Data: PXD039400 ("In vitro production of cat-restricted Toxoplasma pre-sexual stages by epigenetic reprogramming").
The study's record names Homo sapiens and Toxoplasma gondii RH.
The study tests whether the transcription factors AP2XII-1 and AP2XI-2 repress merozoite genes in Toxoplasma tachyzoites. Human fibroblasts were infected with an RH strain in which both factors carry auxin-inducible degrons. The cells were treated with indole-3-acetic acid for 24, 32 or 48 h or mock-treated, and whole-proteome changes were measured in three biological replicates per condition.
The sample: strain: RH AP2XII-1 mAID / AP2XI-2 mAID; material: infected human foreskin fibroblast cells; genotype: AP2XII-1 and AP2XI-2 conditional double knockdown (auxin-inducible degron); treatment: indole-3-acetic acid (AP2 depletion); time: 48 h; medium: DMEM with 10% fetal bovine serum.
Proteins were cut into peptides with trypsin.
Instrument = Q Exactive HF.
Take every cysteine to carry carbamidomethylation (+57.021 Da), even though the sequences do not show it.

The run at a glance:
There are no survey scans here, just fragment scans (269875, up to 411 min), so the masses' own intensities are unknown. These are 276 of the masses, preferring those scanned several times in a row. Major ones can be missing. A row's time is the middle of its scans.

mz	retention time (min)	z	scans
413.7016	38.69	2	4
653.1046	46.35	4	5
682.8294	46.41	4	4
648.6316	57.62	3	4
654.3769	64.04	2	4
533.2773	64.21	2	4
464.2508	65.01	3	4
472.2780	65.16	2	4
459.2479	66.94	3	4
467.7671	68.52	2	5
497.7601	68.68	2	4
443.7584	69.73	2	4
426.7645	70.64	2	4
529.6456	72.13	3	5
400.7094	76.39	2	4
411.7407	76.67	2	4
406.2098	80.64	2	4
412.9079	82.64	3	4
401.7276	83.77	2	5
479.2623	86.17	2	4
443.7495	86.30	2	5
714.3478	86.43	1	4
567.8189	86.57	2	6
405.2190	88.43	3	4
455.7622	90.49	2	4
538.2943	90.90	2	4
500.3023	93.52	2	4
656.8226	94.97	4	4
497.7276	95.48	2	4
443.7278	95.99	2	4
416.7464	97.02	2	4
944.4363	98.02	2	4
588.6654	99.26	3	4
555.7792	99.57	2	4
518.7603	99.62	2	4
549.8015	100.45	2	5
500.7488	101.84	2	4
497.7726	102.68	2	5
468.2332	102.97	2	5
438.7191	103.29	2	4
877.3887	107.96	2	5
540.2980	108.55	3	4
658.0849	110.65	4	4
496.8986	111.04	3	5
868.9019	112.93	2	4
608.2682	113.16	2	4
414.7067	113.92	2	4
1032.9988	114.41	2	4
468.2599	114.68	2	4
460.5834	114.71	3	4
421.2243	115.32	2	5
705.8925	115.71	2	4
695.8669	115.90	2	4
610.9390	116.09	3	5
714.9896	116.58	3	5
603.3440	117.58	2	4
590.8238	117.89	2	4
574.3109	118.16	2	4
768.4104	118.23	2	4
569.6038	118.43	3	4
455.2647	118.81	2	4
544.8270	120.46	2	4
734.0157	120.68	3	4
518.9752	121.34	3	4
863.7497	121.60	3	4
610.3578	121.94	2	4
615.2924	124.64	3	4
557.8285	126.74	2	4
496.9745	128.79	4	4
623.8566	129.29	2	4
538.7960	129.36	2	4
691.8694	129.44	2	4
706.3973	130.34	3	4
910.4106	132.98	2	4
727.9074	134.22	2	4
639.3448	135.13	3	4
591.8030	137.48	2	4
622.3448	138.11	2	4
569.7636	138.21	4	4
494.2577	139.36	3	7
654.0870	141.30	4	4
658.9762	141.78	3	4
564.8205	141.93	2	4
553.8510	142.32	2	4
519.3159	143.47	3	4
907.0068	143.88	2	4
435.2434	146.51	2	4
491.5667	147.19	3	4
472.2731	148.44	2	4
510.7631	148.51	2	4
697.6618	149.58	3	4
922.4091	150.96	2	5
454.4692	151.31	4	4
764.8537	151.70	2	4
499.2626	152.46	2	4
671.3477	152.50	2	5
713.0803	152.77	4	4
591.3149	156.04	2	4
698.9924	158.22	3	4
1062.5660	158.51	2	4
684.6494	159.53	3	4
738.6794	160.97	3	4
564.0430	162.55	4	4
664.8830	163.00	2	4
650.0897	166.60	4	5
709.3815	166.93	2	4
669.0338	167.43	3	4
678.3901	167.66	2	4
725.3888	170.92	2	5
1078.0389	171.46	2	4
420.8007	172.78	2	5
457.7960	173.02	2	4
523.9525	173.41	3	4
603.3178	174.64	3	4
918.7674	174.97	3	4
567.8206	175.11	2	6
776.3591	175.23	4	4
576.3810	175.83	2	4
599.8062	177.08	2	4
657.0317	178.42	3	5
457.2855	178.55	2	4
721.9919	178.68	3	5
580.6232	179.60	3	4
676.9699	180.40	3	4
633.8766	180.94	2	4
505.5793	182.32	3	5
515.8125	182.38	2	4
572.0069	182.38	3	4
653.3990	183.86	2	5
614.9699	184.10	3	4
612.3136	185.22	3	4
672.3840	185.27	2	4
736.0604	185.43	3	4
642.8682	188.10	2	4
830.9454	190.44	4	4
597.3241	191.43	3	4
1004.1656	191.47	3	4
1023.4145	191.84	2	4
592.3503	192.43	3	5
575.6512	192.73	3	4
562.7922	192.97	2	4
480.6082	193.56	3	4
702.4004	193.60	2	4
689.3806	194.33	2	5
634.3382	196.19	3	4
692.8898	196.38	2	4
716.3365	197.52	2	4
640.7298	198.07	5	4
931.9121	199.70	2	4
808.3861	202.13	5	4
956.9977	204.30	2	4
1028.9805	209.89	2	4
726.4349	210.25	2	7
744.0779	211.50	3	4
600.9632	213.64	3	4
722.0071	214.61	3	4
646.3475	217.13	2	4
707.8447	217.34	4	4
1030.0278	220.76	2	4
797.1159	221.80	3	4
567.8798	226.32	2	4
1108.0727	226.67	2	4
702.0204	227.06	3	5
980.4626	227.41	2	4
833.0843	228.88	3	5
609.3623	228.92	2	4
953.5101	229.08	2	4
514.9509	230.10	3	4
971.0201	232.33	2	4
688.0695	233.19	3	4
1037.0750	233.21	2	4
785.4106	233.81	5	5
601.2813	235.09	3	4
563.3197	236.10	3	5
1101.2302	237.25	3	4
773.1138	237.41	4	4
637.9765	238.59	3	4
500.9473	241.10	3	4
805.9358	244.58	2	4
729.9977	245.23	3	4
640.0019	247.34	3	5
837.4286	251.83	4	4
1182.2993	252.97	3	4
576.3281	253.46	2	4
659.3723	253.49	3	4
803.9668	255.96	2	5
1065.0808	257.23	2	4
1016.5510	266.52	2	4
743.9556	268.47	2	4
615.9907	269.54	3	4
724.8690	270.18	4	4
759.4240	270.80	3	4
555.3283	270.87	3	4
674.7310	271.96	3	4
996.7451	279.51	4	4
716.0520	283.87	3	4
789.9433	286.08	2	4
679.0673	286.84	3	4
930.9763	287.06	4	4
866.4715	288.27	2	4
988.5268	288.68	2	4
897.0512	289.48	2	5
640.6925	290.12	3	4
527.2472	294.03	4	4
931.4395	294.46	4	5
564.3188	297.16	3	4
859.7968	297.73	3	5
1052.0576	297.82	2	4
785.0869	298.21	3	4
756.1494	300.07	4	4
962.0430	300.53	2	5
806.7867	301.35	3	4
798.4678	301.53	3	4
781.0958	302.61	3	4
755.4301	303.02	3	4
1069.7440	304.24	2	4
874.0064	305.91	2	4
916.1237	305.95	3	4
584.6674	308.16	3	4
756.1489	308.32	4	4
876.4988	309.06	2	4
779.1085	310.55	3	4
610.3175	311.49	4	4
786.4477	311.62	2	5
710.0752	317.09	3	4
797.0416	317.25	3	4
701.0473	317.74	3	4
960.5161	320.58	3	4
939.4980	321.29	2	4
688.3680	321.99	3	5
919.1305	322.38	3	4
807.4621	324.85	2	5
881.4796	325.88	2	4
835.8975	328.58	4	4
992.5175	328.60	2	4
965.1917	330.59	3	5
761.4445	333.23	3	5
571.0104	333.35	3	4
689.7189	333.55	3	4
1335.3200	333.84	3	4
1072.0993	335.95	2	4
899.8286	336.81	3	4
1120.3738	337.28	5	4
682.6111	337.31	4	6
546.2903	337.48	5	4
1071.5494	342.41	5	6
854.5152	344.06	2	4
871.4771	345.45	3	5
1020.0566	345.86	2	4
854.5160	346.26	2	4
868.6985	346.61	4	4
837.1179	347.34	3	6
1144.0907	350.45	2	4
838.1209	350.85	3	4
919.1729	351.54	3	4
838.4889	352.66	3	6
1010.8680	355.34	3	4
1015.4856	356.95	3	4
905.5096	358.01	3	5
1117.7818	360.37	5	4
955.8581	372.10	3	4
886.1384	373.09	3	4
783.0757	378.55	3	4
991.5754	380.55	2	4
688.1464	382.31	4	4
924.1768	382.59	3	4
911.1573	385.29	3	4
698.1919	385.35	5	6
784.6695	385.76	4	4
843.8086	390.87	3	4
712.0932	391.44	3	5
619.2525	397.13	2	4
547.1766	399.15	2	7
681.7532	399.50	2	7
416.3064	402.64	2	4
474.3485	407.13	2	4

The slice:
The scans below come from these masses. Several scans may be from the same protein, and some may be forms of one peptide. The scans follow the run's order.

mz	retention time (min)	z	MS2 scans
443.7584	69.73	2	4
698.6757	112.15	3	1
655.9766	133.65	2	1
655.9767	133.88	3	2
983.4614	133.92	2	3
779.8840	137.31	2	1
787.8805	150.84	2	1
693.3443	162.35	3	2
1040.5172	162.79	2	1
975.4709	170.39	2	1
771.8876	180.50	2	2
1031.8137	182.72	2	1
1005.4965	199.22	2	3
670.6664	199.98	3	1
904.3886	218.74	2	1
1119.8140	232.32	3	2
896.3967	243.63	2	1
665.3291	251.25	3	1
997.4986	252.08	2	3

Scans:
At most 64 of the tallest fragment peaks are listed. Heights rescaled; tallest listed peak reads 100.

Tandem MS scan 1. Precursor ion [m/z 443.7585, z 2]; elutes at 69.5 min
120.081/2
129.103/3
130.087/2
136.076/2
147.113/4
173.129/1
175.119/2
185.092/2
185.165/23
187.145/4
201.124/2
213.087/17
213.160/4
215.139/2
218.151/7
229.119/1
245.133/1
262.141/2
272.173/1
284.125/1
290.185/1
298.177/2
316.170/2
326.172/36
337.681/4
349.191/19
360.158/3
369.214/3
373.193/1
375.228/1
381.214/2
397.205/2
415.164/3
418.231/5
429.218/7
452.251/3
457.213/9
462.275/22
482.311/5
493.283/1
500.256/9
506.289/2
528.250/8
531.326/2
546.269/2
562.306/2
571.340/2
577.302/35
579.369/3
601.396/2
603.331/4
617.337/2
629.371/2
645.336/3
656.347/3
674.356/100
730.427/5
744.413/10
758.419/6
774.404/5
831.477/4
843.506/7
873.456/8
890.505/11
Explained peaks: 147.113 [y1], 218.151 [y2], 349.191 [y3], 462.275 [y4], 577.302 [y5], 674.356 [y6], 337.681 [y6^2+], 213.160 [b2], 129.103 [y1-H2O], 130.087 [y1-NH3], 201.124 [y2-NH3], 656.347 [y6-H2O], 185.165 [a2], 185.092 [PD-CO internal], 213.087 [PD internal], 229.119 [DI internal], 245.133 [IM internal], 316.170 [IMA internal], 326.172 [PDI internal], 360.158 [DIM internal], 457.213 [PDIM internal], 528.250 [PDIMA internal]
Shortlist:
1. IVPDIMAK	99%

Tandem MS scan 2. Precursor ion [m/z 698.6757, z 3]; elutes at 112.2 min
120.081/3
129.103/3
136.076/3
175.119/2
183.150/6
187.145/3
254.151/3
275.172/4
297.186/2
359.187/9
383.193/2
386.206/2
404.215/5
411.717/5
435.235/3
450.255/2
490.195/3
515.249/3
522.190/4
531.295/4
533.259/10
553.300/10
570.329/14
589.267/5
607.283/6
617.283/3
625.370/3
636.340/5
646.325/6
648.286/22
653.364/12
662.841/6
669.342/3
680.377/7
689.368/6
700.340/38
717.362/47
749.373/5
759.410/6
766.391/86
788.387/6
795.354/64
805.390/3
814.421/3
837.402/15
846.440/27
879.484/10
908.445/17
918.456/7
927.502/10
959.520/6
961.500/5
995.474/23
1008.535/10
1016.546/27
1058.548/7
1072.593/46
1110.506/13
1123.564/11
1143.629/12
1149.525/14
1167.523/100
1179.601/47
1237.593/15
Explained peaks: 275.172 [y3], 404.215 [y4], 533.259 [y5], 648.286 [y6], 795.354 [y7], 908.445 [y8], 995.474 [y9], 1110.506 [y10], 1167.523 [y11], 570.329 [b5], 717.362 [b6], 359.187 [b6^2+], 814.421 [b7], 927.502 [b8], 129.103 [y1-H2O], 386.206 [y4-H2O], 515.249 [y5-H2O], 1149.525 [y11-H2O], 553.300 [b5-NH3], 653.364 [b6-CH4SO], 700.340 [b6-NH3], 837.402 [b15-NH3^2+], 689.368 [a6], 383.193 [PIGD internal], 120.081 [imm F]
Shortlist:
1. KVLDNM[Oxidation]PIGDSLFDEEGAK	99%

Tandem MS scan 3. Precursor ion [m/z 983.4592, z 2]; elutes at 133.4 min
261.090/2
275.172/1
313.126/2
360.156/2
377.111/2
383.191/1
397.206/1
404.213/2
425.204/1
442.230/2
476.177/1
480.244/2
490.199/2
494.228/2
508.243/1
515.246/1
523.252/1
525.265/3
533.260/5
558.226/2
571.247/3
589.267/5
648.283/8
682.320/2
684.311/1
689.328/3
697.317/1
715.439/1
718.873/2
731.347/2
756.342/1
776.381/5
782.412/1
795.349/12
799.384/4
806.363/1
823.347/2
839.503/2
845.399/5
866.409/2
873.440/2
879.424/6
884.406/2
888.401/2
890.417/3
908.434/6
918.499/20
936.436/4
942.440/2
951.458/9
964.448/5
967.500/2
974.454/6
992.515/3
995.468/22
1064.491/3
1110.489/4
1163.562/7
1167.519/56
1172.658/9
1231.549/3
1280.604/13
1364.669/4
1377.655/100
Against scan 2, this peptide measures about 128.10 Da lighter. Shared peaks include scan 2's y4, y5, y6, y7, y8, y9, y10 and y11. Shifted by that mass: that scan's b5 to 442.230 (b4 here), b6 to 589.267 (b5 here).
Explained peaks: 275.172 [y3], 404.213 [y4], 533.260 [y5], 648.283 [y6], 795.349 [y7], 908.434 [y8], 995.468 [y9], 1110.489 [y10], 1167.519 [y11], 1280.604 [y12], 1377.655 [y13], 689.328 [y13^2+], 442.230 [b4], 589.267 [b5], 515.246 [y5-H2O], 890.417 [y8-H2O], 425.204 [b4-NH3], 525.265 [b5-CH4SO], 571.247 [b5-H2O], 951.458 [prec-CH4SO^2+], 974.454 [prec-H2O^2+], 377.111 [DNM[Oxidation] internal], 383.191 [PIGD internal], 490.199 [LDNM[Oxidation] internal]
Shortlist:
1. VLDNM[Oxidation]PIGDSLFDEEGAK	99%

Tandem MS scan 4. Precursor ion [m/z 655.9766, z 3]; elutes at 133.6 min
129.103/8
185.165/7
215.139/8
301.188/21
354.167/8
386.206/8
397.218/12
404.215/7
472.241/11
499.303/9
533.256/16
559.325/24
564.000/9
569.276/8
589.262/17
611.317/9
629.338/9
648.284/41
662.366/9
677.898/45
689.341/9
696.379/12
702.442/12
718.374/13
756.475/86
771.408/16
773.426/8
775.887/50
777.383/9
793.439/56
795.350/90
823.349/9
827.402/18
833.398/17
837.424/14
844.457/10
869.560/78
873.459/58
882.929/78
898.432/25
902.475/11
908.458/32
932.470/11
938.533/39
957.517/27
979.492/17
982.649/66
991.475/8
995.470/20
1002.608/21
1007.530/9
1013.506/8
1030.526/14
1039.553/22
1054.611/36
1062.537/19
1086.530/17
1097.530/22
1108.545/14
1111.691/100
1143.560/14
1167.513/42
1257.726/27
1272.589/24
The same neutral mass as scan 3, at another charge and at about the same time. The peaks in common include that scan's b5, y4, y5, y6, y7, y9, y11 and y13^2+.
Explained peaks: 404.215 [y4], 533.256 [y5], 648.284 [y6], 795.350 [y7], 995.470 [y9], 1167.513 [y11], 689.341 [y13^2+], 589.262 [b5], 129.103 [y1-H2O], 386.206 [y4-H2O], 185.165 [a2]
Shortlist:
1. VLDNM[Oxidation]PIGDSLFDEEGAK	90%

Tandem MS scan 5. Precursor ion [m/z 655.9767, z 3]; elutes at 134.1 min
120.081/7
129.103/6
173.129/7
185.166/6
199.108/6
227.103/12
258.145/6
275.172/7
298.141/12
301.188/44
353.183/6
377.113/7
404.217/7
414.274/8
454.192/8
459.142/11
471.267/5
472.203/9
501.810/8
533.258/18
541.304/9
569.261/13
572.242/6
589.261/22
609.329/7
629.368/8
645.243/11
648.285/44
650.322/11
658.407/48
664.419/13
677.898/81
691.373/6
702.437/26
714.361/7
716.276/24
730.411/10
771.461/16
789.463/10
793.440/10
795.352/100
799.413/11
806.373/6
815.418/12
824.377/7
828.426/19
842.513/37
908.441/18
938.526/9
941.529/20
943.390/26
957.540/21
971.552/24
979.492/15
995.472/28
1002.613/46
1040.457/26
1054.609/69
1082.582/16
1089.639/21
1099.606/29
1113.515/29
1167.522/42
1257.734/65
Same precursor as scan 4 and at about the same time. The peaks in common include scan 4's b5, y4, y5, y6, y7, y9 and y11.
Explained peaks: 275.172 [y3], 404.217 [y4], 533.258 [y5], 648.285 [y6], 795.352 [y7], 908.441 [y8], 995.472 [y9], 1167.522 [y11], 589.261 [b5], 799.413 [b7], 129.103 [y1-H2O], 258.145 [y3-NH3], 572.242 [b5-NH3], 185.166 [a2], 377.113 [DNM[Oxidation] internal], 120.081 [imm F]
Shortlist:
1. VLDNM[Oxidation]PIGDSLFDEEGAK	99%

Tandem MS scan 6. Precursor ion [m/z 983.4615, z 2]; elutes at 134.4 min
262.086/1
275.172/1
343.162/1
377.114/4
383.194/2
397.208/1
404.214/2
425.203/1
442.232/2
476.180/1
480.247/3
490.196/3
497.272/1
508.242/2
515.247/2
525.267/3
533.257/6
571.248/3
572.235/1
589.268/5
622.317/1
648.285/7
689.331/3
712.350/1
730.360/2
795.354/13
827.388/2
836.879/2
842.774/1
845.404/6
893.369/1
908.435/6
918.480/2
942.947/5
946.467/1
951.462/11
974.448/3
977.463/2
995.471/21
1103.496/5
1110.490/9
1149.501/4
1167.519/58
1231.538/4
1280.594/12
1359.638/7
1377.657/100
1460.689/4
The same neutral mass as scan 5, at another charge and at about the same time. Recurring here: scan 5's y3, y4, y5, y6, y7, y8, y9 and y11.
Explained peaks: 275.172 [y3], 404.214 [y4], 533.257 [y5], 648.285 [y6], 795.354 [y7], 908.435 [y8], 995.471 [y9], 1110.490 [y10], 1167.519 [y11], 1280.594 [y12], 1377.657 [y13], 689.331 [y13^2+], 442.232 [b4], 589.268 [b5], 515.247 [y5-H2O], 977.463 [y9-H2O], 1149.501 [y11-H2O], 1359.638 [y13-H2O], 1460.689 [y14-CH4SO], 425.203 [b4-NH3], 525.267 [b5-CH4SO], 572.235 [b5-NH3], 622.317 [b6-CH4SO], 951.462 [prec-CH4SO^2+], 974.448 [prec-H2O^2+], 262.086 [NM[Oxidation] internal], 343.162 [LDN internal], 377.114 [DNM[Oxidation] internal], 383.194 [PIGD internal], 490.196 [LDNM[Oxidation] internal]
Shortlist:
1. VLDNM[Oxidation]PIGDSLFDEEGAK	99%

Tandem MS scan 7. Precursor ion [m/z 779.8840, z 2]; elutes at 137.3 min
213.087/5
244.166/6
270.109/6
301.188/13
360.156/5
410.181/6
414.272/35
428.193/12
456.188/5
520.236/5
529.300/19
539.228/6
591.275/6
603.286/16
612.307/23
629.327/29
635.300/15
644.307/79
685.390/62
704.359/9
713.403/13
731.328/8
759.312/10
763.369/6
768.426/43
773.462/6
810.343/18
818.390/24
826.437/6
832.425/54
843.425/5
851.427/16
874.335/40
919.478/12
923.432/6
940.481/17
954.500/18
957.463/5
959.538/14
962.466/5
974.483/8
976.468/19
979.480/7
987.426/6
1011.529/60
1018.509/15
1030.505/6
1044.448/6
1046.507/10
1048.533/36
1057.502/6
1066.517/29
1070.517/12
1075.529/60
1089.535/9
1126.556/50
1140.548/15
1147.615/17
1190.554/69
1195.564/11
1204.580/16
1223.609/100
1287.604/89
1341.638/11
Explained peaks: 244.166 [y2], 301.188 [y3], 414.272 [y4], 529.300 [y5], 685.390 [y7], 832.425 [y8], 1018.509 [y9], 1075.529 [y10], 1190.554 [y11], 1287.604 [y12], 644.307 [y12^2+], 768.426 [y8-CH4SO], 954.500 [y9-CH4SO], 1011.529 [y10-CH4SO], 1126.556 [y11-CH4SO], 1223.609 [y12-CH4SO], 612.307 [y12-CH4SO^2+], 635.300 [y12-H2O^2+], 270.109 [PDG internal], 456.188 [PDGW internal]
Shortlist:
1. TGIPDGWM[Oxidation]GVDIGPK	99%

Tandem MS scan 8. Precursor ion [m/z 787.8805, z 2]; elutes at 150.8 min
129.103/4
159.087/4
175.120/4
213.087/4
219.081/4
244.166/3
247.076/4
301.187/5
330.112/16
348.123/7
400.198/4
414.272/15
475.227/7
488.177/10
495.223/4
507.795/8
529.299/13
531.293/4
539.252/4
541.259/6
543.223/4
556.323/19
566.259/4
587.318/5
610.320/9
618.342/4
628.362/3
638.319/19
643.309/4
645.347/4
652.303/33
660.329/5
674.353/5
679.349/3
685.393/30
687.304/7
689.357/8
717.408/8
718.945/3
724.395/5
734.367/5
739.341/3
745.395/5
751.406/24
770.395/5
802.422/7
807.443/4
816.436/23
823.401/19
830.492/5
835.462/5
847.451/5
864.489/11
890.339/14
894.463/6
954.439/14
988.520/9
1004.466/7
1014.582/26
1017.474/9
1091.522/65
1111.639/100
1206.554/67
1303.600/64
Against scan 7, this peptide measures about 15.99 Da heavier. Shared peaks include that scan's y2, y3, y4, y5 and y7. Moved by the same mass, divided by the ion's charge: scan 7's y10 to 1091.522, y11 to 1206.554, y12 to 1303.600, y12^2+ to 652.303.
Explained peaks: 244.166 [y2], 301.187 [y3], 414.272 [y4], 529.299 [y5], 628.362 [y6], 685.393 [y7], 816.436 [y8], 1091.522 [y10], 1206.554 [y11], 1303.600 [y12], 652.303 [y12^2+], 541.259 [b6], 129.103 [y1-H2O], 400.198 [y8-NH3^2+], 1017.474 [y9-NH3], 643.309 [y12-H2O^2+], 213.087 [PD internal], 488.177 [PDGW[Dioxidation] internal]
Shortlist:
1. TGIPDGW[Dioxidation]MGVDIGPK	90%

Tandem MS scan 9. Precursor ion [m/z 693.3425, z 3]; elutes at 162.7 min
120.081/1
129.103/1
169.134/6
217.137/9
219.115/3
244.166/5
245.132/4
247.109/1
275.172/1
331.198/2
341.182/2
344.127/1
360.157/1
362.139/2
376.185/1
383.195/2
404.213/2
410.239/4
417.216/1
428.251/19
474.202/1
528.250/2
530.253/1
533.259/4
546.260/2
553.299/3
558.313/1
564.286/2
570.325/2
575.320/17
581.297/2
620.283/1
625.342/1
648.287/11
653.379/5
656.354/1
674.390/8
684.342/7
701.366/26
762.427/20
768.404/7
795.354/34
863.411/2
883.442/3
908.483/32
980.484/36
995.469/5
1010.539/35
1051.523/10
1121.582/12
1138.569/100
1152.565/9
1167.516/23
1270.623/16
Compared with scan 2, this peptide measures about 16.00 Da lighter. Recurring here: scan 2's b5, y3, y4, y5, y6, y7, y9 and y11. Shifted by that mass: scan 2's b6 to 701.366.
Explained peaks: 275.172 [y3], 404.213 [y4], 533.259 [y5], 648.287 [y6], 795.354 [y7], 995.469 [y9], 1167.516 [y11], 570.325 [b5], 701.366 [b6], 129.103 [y1-H2O], 553.299 [b5-NH3], 684.342 [b6-NH3], 1152.565 [b11-H2O], 376.185 [LFD internal], 383.195 [PIGD internal], 474.202 [LDNM internal], 120.081 [imm F]
Shortlist:
1. KVLDNMPIGDSLFDEEGAK	99%
Probable second peptide in the scan: IMETFSVFPSPK [z=2] - 244.166 [y2], 245.132 [b2], 331.198 [y3], 428.251 [y4], 575.320 [y5], 674.390 [y6], 908.483 [y8]

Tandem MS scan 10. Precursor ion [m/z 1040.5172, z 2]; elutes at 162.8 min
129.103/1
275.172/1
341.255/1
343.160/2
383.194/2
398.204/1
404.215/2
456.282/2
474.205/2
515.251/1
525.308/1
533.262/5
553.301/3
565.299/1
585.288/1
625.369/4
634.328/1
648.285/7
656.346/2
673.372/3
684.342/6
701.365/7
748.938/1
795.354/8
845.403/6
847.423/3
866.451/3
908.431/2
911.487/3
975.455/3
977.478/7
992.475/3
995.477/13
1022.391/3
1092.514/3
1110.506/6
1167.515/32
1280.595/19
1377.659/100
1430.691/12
Explained peaks: 275.172 [y3], 404.215 [y4], 533.262 [y5], 648.285 [y6], 795.354 [y7], 908.431 [y8], 995.477 [y9], 1110.506 [y10], 1167.515 [y11], 1280.595 [y12], 1377.659 [y13], 975.455 [y18^2+], 341.255 [b3], 456.282 [b4], 701.365 [b6], 911.487 [b8], 129.103 [y1-H2O], 515.251 [y5-H2O], 553.301 [b5-NH3], 684.342 [b6-NH3], 673.372 [a6], 343.160 [LDN internal], 383.194 [PIGD internal], 474.205 [LDNM internal]
Shortlist:
1. KVLDNMPIGDSLFDEEGAK isolated at M+2	99%

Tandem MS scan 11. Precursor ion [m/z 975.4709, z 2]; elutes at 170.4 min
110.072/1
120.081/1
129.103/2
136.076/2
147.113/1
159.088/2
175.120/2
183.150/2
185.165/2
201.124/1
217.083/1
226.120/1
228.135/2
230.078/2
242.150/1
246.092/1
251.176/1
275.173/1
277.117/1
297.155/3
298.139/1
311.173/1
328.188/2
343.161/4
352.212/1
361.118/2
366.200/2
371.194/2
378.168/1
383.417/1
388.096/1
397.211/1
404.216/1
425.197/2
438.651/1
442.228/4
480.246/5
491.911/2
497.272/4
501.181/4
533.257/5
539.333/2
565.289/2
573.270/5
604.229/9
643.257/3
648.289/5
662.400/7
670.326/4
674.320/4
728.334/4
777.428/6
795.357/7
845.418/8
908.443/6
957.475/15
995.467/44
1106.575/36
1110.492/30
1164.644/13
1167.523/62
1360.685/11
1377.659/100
Compared with scan 3, the neutral mass is about 15.98 Da lighter. Recurring here: that scan's y5, y6, y7, y8, y9, y10, y11 and y13.
Explained peaks: 147.113 [y1], 275.173 [y3], 404.216 [y4], 533.257 [y5], 648.289 [y6], 795.357 [y7], 908.443 [y8], 995.467 [y9], 1110.492 [y10], 1167.523 [y11], 1377.659 [y13], 328.188 [b3], 442.228 [b4], 573.270 [b5], 670.326 [b6], 129.103 [y1-H2O], 201.124 [y2-NH3], 185.165 [a2], 230.078 [DN internal], 246.092 [NM internal], 343.161 [LDN internal], 361.118 [DNM internal], 120.081 [imm F]
Shortlist:
1. VLDNMPIGDSLFDEEGAK	90%

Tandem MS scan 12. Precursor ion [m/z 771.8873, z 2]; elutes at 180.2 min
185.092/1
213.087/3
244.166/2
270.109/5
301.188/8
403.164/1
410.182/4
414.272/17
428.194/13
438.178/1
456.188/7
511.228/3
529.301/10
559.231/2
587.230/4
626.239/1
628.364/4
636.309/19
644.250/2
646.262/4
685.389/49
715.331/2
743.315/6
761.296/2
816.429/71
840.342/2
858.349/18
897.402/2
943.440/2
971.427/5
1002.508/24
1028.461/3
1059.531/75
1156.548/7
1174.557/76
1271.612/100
Compared with scan 7, the neutral mass is about 15.99 Da lighter. The peaks in common include that scan's y2, y3, y4, y5 and y7. Shifted by that mass: scan 7's y8 to 816.429, y9 to 1002.508, y10 to 1059.531, y11 to 1174.557, y12 to 1271.612.
Explained peaks: 244.166 [y2], 301.188 [y3], 414.272 [y4], 529.301 [y5], 628.364 [y6], 685.389 [y7], 816.429 [y8], 1002.508 [y9], 1059.531 [y10], 1174.557 [y11], 1271.612 [y12], 636.309 [y12^2+], 1156.548 [y11-H2O], 897.402 [b9-H2O], 185.092 [PD-CO internal], 213.087 [PD internal], 270.109 [PDG internal], 403.164 [MGVD internal], 456.188 [PDGW internal], 587.230 [PDGWM internal], 644.250 [PDGWMG internal]
Shortlist:
1. TGIPDGWMGVDIGPK	99%

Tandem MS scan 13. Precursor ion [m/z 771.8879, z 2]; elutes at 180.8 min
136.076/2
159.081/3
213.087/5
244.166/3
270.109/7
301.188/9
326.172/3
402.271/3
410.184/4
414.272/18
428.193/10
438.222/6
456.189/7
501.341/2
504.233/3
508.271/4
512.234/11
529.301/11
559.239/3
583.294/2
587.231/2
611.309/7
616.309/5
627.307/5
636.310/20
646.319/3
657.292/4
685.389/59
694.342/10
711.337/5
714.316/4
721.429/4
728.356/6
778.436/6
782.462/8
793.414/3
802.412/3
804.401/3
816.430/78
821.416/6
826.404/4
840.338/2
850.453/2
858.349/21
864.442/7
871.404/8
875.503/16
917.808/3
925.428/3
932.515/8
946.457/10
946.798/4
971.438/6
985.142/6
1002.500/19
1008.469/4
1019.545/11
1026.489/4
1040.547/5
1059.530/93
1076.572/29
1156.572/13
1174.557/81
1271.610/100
Same precursor as scan 12. Recurring here: scan 12's y4, y5, y7, y8, y10, y11, y12 and y12^2+.
Explained peaks: 244.166 [y2], 301.188 [y3], 414.272 [y4], 529.301 [y5], 685.389 [y7], 816.430 [y8], 1059.530 [y10], 1174.557 [y11], 1271.610 [y12], 636.310 [y12^2+], 627.307 [y12-H2O^2+], 213.087 [PD internal], 270.109 [PDG internal], 326.172 [IPD internal], 456.189 [PDGW internal], 587.231 [PDGWM internal]
Shortlist:
1. TGIPDGWMGVDIGPK	99%

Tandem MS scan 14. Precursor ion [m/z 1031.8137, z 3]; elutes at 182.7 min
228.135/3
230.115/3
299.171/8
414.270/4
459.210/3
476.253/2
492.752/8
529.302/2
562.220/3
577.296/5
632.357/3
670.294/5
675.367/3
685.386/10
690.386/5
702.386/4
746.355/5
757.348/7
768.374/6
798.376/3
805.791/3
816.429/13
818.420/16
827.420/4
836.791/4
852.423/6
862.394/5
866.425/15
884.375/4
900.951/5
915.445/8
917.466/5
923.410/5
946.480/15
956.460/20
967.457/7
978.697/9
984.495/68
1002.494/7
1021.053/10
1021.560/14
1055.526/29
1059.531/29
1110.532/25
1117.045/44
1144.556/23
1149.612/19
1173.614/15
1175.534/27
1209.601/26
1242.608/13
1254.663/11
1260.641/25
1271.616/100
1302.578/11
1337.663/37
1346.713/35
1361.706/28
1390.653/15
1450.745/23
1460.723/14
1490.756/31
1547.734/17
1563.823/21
Explained peaks: 414.270 [y4], 529.302 [y5], 685.386 [y7], 816.429 [y8], 1002.494 [y9], 1059.531 [y10], 1271.616 [y12], 562.220 [b5], 984.495 [y9-H2O], 492.752 [y9-H2O^2+], 827.420 [y16-NH3^2+]
Shortlist:
1. FDNNANTQICEDKTGIPDGWMGVDIGPK isolated at M+1	85%

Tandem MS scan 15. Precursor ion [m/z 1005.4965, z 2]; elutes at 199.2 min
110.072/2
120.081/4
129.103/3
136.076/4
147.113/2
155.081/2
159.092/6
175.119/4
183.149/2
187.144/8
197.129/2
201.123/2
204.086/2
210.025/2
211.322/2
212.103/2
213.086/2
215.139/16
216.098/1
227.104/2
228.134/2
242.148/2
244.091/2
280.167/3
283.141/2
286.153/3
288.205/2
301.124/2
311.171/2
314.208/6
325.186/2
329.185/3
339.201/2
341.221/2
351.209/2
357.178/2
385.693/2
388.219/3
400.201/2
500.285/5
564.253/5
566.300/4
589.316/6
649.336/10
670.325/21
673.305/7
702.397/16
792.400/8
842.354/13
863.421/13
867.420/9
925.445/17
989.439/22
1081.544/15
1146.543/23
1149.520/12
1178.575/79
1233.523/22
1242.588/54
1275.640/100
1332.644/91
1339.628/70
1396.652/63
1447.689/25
Explained peaks: 147.113 [y1], 566.300 [y5], 989.439 [y8], 1242.588 [y11], 1339.628 [y12], 670.325 [y12^2+], 1396.652 [y13], 215.139 [b2], 314.208 [b3], 500.285 [b4], 129.103 [y1-H2O], 201.123 [y2-NH3], 925.445 [y8-CH4SO], 564.253 [y10-H2O^2+], 1275.640 [y12-CH4SO], 197.129 [b2-H2O], 187.144 [a2], 400.201 [VWN internal], 120.081 [imm F], 159.092 [imm W]
Shortlist:
1. TLVWNGPPGVFEM[Oxidation]SNFAK	99%

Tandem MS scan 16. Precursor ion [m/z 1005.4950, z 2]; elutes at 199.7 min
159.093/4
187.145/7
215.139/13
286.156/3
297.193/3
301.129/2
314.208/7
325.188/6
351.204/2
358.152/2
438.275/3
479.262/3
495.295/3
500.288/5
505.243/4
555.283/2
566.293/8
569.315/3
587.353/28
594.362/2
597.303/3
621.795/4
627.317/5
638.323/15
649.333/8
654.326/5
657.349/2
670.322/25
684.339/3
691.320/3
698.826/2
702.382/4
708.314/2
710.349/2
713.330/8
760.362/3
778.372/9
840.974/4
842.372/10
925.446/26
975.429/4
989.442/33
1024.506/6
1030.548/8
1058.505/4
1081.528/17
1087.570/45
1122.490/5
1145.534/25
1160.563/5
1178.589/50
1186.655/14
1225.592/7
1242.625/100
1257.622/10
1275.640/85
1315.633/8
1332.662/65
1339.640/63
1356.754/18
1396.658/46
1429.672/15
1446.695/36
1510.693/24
The same precursor as scan 15. Recurring here: scan 15's b2, b3, b4, y5, y8, y12, y12^2+ and y13.
Explained peaks: 479.262 [y4], 566.293 [y5], 713.330 [y6], 842.372 [y7], 989.442 [y8], 1145.534 [y10], 621.795 [y11^2+], 1339.640 [y12], 670.322 [y12^2+], 1396.658 [y13], 698.826 [y13^2+], 1510.693 [y14], 215.139 [b2], 314.208 [b3], 500.288 [b4], 649.333 [y6-CH4SO], 778.372 [y7-CH4SO], 925.446 [y8-CH4SO], 1024.506 [y9-CH4SO], 1081.528 [y10-CH4SO], 1178.589 [y11-CH4SO], 1275.640 [y12-CH4SO], 638.323 [y12-CH4SO^2+], 1332.662 [y13-CH4SO], 1446.695 [y14-CH4SO], 597.303 [b5-NH3], 654.326 [b6-NH3], 187.145 [a2], 351.204 [PPGV internal], 358.152 [WNG internal], 627.317 [PPGVFE internal], 159.093 [imm W]
Shortlist:
1. TLVWNGPPGVFEM[Oxidation]SNFAK	99%

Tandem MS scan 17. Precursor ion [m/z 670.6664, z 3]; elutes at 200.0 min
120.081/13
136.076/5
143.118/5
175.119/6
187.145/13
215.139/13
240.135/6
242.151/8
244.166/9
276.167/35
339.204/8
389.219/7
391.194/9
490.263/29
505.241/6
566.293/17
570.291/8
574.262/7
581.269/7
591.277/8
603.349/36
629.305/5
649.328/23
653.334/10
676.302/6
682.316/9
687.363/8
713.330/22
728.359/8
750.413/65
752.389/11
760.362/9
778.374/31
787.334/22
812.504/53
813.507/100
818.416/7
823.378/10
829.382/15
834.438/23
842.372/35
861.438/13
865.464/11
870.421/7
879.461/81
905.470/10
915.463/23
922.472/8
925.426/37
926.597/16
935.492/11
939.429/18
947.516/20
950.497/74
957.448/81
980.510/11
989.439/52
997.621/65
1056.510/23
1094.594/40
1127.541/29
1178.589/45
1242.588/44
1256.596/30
The same neutral mass as scan 15, at another charge. Shared peaks include that scan's b2, y5, y8 and y11.
Explained peaks: 240.135 [y4^2+], 566.293 [y5], 713.330 [y6], 842.372 [y7], 989.439 [y8], 1242.588 [y11], 215.139 [b2], 865.464 [b8], 922.472 [b9], 649.328 [y6-CH4SO], 778.374 [y7-CH4SO], 1178.589 [y11-CH4SO], 653.334 [b6-H2O], 187.145 [a2], 120.081 [imm F]
Shortlist:
1. TLVWNGPPGVFEM[Oxidation]SNFAK	99%
Probable second peptide in the scan: GLSEGHTFQVAEFIVDTR [z=3] - 175.119 [y1], 276.167 [y2], 391.194 [y3], 490.263 [y4], 581.269 [b6], 603.349 [y5], 682.316 [b7], 750.413 [y6], 829.382 [b8], 879.461 [y7], 950.497 [y8], 957.448 [b9], 1056.510 [b10], 1256.596 [b12]

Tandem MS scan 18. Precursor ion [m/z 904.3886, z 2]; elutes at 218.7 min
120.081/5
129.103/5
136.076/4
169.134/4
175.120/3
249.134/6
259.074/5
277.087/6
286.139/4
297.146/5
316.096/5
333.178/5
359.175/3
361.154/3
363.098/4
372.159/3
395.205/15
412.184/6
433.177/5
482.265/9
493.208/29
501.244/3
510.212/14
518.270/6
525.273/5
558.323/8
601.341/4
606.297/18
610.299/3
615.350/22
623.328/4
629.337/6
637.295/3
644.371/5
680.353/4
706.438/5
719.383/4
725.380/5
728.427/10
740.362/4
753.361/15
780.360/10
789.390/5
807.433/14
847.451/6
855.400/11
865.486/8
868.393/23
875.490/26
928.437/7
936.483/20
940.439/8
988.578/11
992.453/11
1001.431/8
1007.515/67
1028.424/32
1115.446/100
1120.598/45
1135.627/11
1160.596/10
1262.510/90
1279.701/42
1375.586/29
Explained peaks: 333.178 [y3], 493.208 [y4], 606.297 [y5], 753.361 [y6], 868.393 [y7], 1028.424 [y8], 1115.446 [y9], 1262.510 [y10], 1375.586 [y11], 286.139 [b3], 433.177 [b4], 780.360 [b7], 482.265 [b5-CH4SO], 129.103 [a2], 259.074 [EM[Oxidation]-H2O internal], 277.087 [EM[Oxidation] internal], 363.098 [SCD internal], 120.081 [imm F]
Shortlist:
1. GVEM[Oxidation]LFSCDFLCADK	99%

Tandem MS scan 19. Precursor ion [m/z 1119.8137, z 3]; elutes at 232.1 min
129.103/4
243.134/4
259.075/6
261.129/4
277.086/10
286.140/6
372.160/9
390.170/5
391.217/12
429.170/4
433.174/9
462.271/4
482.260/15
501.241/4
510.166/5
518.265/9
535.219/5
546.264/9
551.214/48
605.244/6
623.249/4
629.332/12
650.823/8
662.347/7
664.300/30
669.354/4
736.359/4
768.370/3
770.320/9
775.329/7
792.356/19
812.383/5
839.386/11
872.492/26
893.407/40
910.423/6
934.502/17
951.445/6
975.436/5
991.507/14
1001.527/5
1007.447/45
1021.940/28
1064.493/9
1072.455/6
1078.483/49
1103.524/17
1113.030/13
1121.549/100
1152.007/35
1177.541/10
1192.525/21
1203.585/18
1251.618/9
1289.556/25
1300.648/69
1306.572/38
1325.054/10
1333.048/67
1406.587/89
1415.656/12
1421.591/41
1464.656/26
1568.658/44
Explained peaks: 551.214 [y4], 664.300 [y5], 792.356 [y6], 893.407 [y7], 1007.447 [y8], 1078.483 [y9], 1192.525 [y10], 1306.572 [y11], 1421.591 [y12], 1568.658 [y13], 1021.940 [y17^2+], 1152.007 [y19^2+], 1333.048 [y22^2+], 1406.587 [y23^2+], 286.140 [b3], 433.174 [b4], 546.264 [b5], 775.329 [y6-NH3], 482.260 [b5-CH4SO], 629.332 [b6-CH4SO], 129.103 [a2], 518.265 [a5], 259.075 [EM[Oxidation]-H2O internal], 261.129 [M[Oxidation]L internal], 277.086 [EM[Oxidation] internal], 372.160 [EM[Oxidation]L-H2O internal], 390.170 [EM[Oxidation]L internal], 510.166 [FSCD internal]
Shortlist:
1. GVEM[Oxidation]LFSCDFLCADKFDNNANTQICEDK	99%

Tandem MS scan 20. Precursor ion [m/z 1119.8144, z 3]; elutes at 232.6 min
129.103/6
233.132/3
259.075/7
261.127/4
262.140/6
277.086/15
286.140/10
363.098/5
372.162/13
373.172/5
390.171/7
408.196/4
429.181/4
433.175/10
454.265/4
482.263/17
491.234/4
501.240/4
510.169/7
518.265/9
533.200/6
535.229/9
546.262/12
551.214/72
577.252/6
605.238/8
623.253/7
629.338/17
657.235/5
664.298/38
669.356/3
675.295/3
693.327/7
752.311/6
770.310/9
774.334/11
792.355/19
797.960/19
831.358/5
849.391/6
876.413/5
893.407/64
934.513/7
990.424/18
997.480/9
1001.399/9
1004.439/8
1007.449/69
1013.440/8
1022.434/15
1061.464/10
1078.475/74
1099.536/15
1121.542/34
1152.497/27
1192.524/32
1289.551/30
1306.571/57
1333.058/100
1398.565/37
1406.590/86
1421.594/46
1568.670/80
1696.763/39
The same precursor as scan 19. Recurring here: scan 19's y8, y9, y10, y11, y12, y13, y22^2+ and y23^2+.
Explained peaks: 262.140 [y2], 551.214 [y4], 664.298 [y5], 792.355 [y6], 893.407 [y7], 1007.449 [y8], 1078.475 [y9], 1192.524 [y10], 1306.571 [y11], 1421.594 [y12], 1568.670 [y13], 1696.763 [y14], 1289.551 [y21^2+], 1333.058 [y22^2+], 1406.590 [y23^2+], 286.140 [b3], 433.175 [b4], 546.262 [b5], 693.327 [b6], 373.172 [y3-H2O], 533.200 [y4-H2O], 990.424 [y8-NH3], 1061.464 [y9-NH3], 482.263 [b5-CH4SO], 129.103 [a2], 518.265 [a5], 233.132 [M[Oxidation]L-CO internal], 259.075 [EM[Oxidation]-H2O internal], 261.127 [M[Oxidation]L internal], 277.086 [EM[Oxidation] internal], 363.098 [SCD internal], 372.162 [EM[Oxidation]L-H2O internal], 390.171 [EM[Oxidation]L internal], 408.196 [M[Oxidation]LF internal], 510.169 [FSCD internal]
Shortlist:
1. GVEM[Oxidation]LFSCDFLCADKFDNNANTQICEDK	99%

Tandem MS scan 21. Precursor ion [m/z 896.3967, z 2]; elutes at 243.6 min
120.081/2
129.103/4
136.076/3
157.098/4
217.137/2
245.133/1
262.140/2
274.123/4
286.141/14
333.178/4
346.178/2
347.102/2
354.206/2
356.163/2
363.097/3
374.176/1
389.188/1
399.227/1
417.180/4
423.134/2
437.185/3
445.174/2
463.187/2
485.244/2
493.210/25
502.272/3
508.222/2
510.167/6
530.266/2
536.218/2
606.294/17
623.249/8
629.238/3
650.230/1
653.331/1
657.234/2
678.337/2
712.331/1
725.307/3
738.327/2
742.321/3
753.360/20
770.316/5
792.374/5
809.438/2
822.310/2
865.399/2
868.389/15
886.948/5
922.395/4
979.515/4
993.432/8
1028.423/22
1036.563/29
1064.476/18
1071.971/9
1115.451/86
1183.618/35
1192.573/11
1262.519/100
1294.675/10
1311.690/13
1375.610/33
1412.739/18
Relative to scan 18, this peptide measures about 15.98 Da lighter. The peaks in common include scan 18's y4, y5, y6, y7, y8, y9, y10 and y11.
Explained peaks: 262.140 [y2], 333.178 [y3], 493.210 [y4], 606.294 [y5], 753.360 [y6], 868.389 [y7], 1028.423 [y8], 1115.451 [y9], 1262.519 [y10], 1375.610 [y11], 157.098 [b2], 286.141 [b3], 417.180 [b4], 530.266 [b5], 623.249 [y10-NH3^2+], 129.103 [a2], 389.188 [a4], 502.272 [a5], 217.137 [ML-CO internal], 245.133 [ML internal], 274.123 [LC internal], 347.102 [CAD internal], 356.163 [EML-H2O internal], 363.097 [SCD internal], 374.176 [EML internal], 423.134 [CDF internal], 508.222 [LFSC internal], 510.167 [FSCD internal], 536.218 [CDFL internal], 120.081 [imm F]
Shortlist:
1. GVEMLFSCDFLCADK	99%

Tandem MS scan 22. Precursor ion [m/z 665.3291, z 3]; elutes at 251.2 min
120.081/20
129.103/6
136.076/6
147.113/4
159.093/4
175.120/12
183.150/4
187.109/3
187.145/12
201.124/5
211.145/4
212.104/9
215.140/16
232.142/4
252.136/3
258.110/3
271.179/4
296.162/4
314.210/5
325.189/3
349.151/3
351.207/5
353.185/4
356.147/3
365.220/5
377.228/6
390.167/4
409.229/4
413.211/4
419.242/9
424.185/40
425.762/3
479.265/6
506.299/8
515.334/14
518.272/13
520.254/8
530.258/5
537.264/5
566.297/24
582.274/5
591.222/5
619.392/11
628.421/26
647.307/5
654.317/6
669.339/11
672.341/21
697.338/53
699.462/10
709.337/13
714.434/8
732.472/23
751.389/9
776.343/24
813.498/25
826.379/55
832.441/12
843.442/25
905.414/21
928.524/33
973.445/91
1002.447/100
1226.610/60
Against scan 16, the neutral mass is about 16.01 Da lighter. The peaks in common include that scan's b2, b3, y4 and y5. Moved by the same mass: that scan's y7 to 826.379, y8 to 973.445.
Explained peaks: 147.113 [y1], 365.220 [y3], 479.265 [y4], 566.297 [y5], 697.338 [y6], 826.379 [y7], 973.445 [y8], 1226.610 [y11], 215.140 [b2], 314.210 [b3], 129.103 [y1-H2O], 201.124 [y2-NH3], 751.389 [b7-NH3], 187.145 [a2], 252.136 [GPP internal], 349.151 [SNF internal], 351.207 [PPGV internal], 120.081 [imm F], 159.093 [imm W]
Shortlist:
1. TLVWNGPPGVFEMSNFAK	90%

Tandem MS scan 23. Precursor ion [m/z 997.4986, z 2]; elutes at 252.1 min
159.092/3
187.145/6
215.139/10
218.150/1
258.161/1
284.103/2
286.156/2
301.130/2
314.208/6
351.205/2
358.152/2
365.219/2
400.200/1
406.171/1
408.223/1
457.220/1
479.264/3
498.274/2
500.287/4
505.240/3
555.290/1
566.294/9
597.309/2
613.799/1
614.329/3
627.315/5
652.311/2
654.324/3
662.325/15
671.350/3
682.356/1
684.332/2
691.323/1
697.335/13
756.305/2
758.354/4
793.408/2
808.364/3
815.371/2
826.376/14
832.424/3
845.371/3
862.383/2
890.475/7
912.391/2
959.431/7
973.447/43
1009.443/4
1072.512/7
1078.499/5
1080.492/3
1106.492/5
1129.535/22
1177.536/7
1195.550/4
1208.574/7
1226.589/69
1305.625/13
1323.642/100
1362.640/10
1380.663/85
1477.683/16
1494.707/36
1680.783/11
The same neutral mass as scan 22, at another charge. The peaks in common include scan 22's b3, y3, y4, y5, y6, y7, y8 and y11.
Explained peaks: 218.150 [y2], 365.219 [y3], 479.264 [y4], 566.294 [y5], 697.335 [y6], 826.376 [y7], 973.447 [y8], 1072.512 [y9], 1129.535 [y10], 1226.589 [y11], 613.799 [y11^2+], 1323.642 [y12], 662.325 [y12^2+], 1380.663 [y13], 1494.707 [y14], 1680.783 [y15], 215.139 [b2], 314.208 [b3], 500.287 [b4], 614.329 [b5], 671.350 [b6], 808.364 [y7-H2O], 1208.574 [y11-H2O], 1305.625 [y12-H2O], 1477.683 [y14-NH3], 597.309 [b5-NH3], 654.324 [b6-NH3], 187.145 [a2], 258.161 [VW-CO internal], 286.156 [VW internal], 301.130 [WN internal], 351.205 [PPGV internal], 358.152 [WNG internal], 400.200 [VWN internal], 457.220 [VWNG internal], 498.274 [PPGVF internal], 627.315 [PPGVFE internal], 159.092 [imm W]
Shortlist:
1. TLVWNGPPGVFEMSNFAK	99%

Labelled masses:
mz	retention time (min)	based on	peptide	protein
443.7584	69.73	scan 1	IVPDIMAK	Phosphoglycerate kinase (B9QI15)
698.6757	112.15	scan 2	KVLDNM[Oxidation]PIGDSLFDEEGAK	Phosphoglycerate kinase (B9QI15)
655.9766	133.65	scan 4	VLDNM[Oxidation]PIGDSLFDEEGAK	Phosphoglycerate kinase (B9QI15)
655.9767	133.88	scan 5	VLDNM[Oxidation]PIGDSLFDEEGAK	Phosphoglycerate kinase (B9QI15)
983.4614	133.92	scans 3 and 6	VLDNM[Oxidation]PIGDSLFDEEGAK	Phosphoglycerate kinase (B9QI15)
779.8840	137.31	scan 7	TGIPDGWM[Oxidation]GVDIGPK	Phosphoglycerate kinase (B9QI15)
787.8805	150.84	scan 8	TGIPDGW[Dioxidation]MGVDIGPK	Phosphoglycerate kinase (B9QI15)
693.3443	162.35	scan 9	KVLDNMPIGDSLFDEEGAK	Phosphoglycerate kinase (B9QI15)
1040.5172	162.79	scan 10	KVLDNMPIGDSLFDEEGAK isolated at M+2	Phosphoglycerate kinase (B9QI15)
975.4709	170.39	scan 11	VLDNMPIGDSLFDEEGAK	Phosphoglycerate kinase (B9QI15)
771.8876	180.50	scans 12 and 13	TGIPDGWMGVDIGPK	Phosphoglycerate kinase (B9QI15)
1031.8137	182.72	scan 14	FDNNANTQICEDKTGIPDGWMGVDIGPK isolated at M+1	Phosphoglycerate kinase (B9QI15)
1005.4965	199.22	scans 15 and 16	TLVWNGPPGVFEM[Oxidation]SNFAK	Phosphoglycerate kinase (B9QI15)
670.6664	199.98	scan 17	TLVWNGPPGVFEM[Oxidation]SNFAK	Phosphoglycerate kinase (B9QI15)
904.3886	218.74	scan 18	GVEM[Oxidation]LFSCDFLCADK	Phosphoglycerate kinase (B9QI15)
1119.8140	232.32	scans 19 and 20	GVEM[Oxidation]LFSCDFLCADKFDNNANTQICEDK	Phosphoglycerate kinase (B9QI15)
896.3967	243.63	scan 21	GVEMLFSCDFLCADK	Phosphoglycerate kinase (B9QI15)
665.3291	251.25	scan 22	TLVWNGPPGVFEMSNFAK	Phosphoglycerate kinase (B9QI15)
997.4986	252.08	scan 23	TLVWNGPPGVFEMSNFAK	Phosphoglycerate kinase (B9QI15)

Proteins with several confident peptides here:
- Scans 1, 2, 3, 4, 5, 6, 7, 8, 9, 10, 11, 12, 13, 14, 15, 16, 17, 18, 19, 20, 21, 22 and 23: 8 peptides of Phosphoglycerate kinase (BN1205_009660, B9QI15, Toxoplasma gondii). These scans cover residues 247-273, 278-320 and 334-351 of its 418 residues.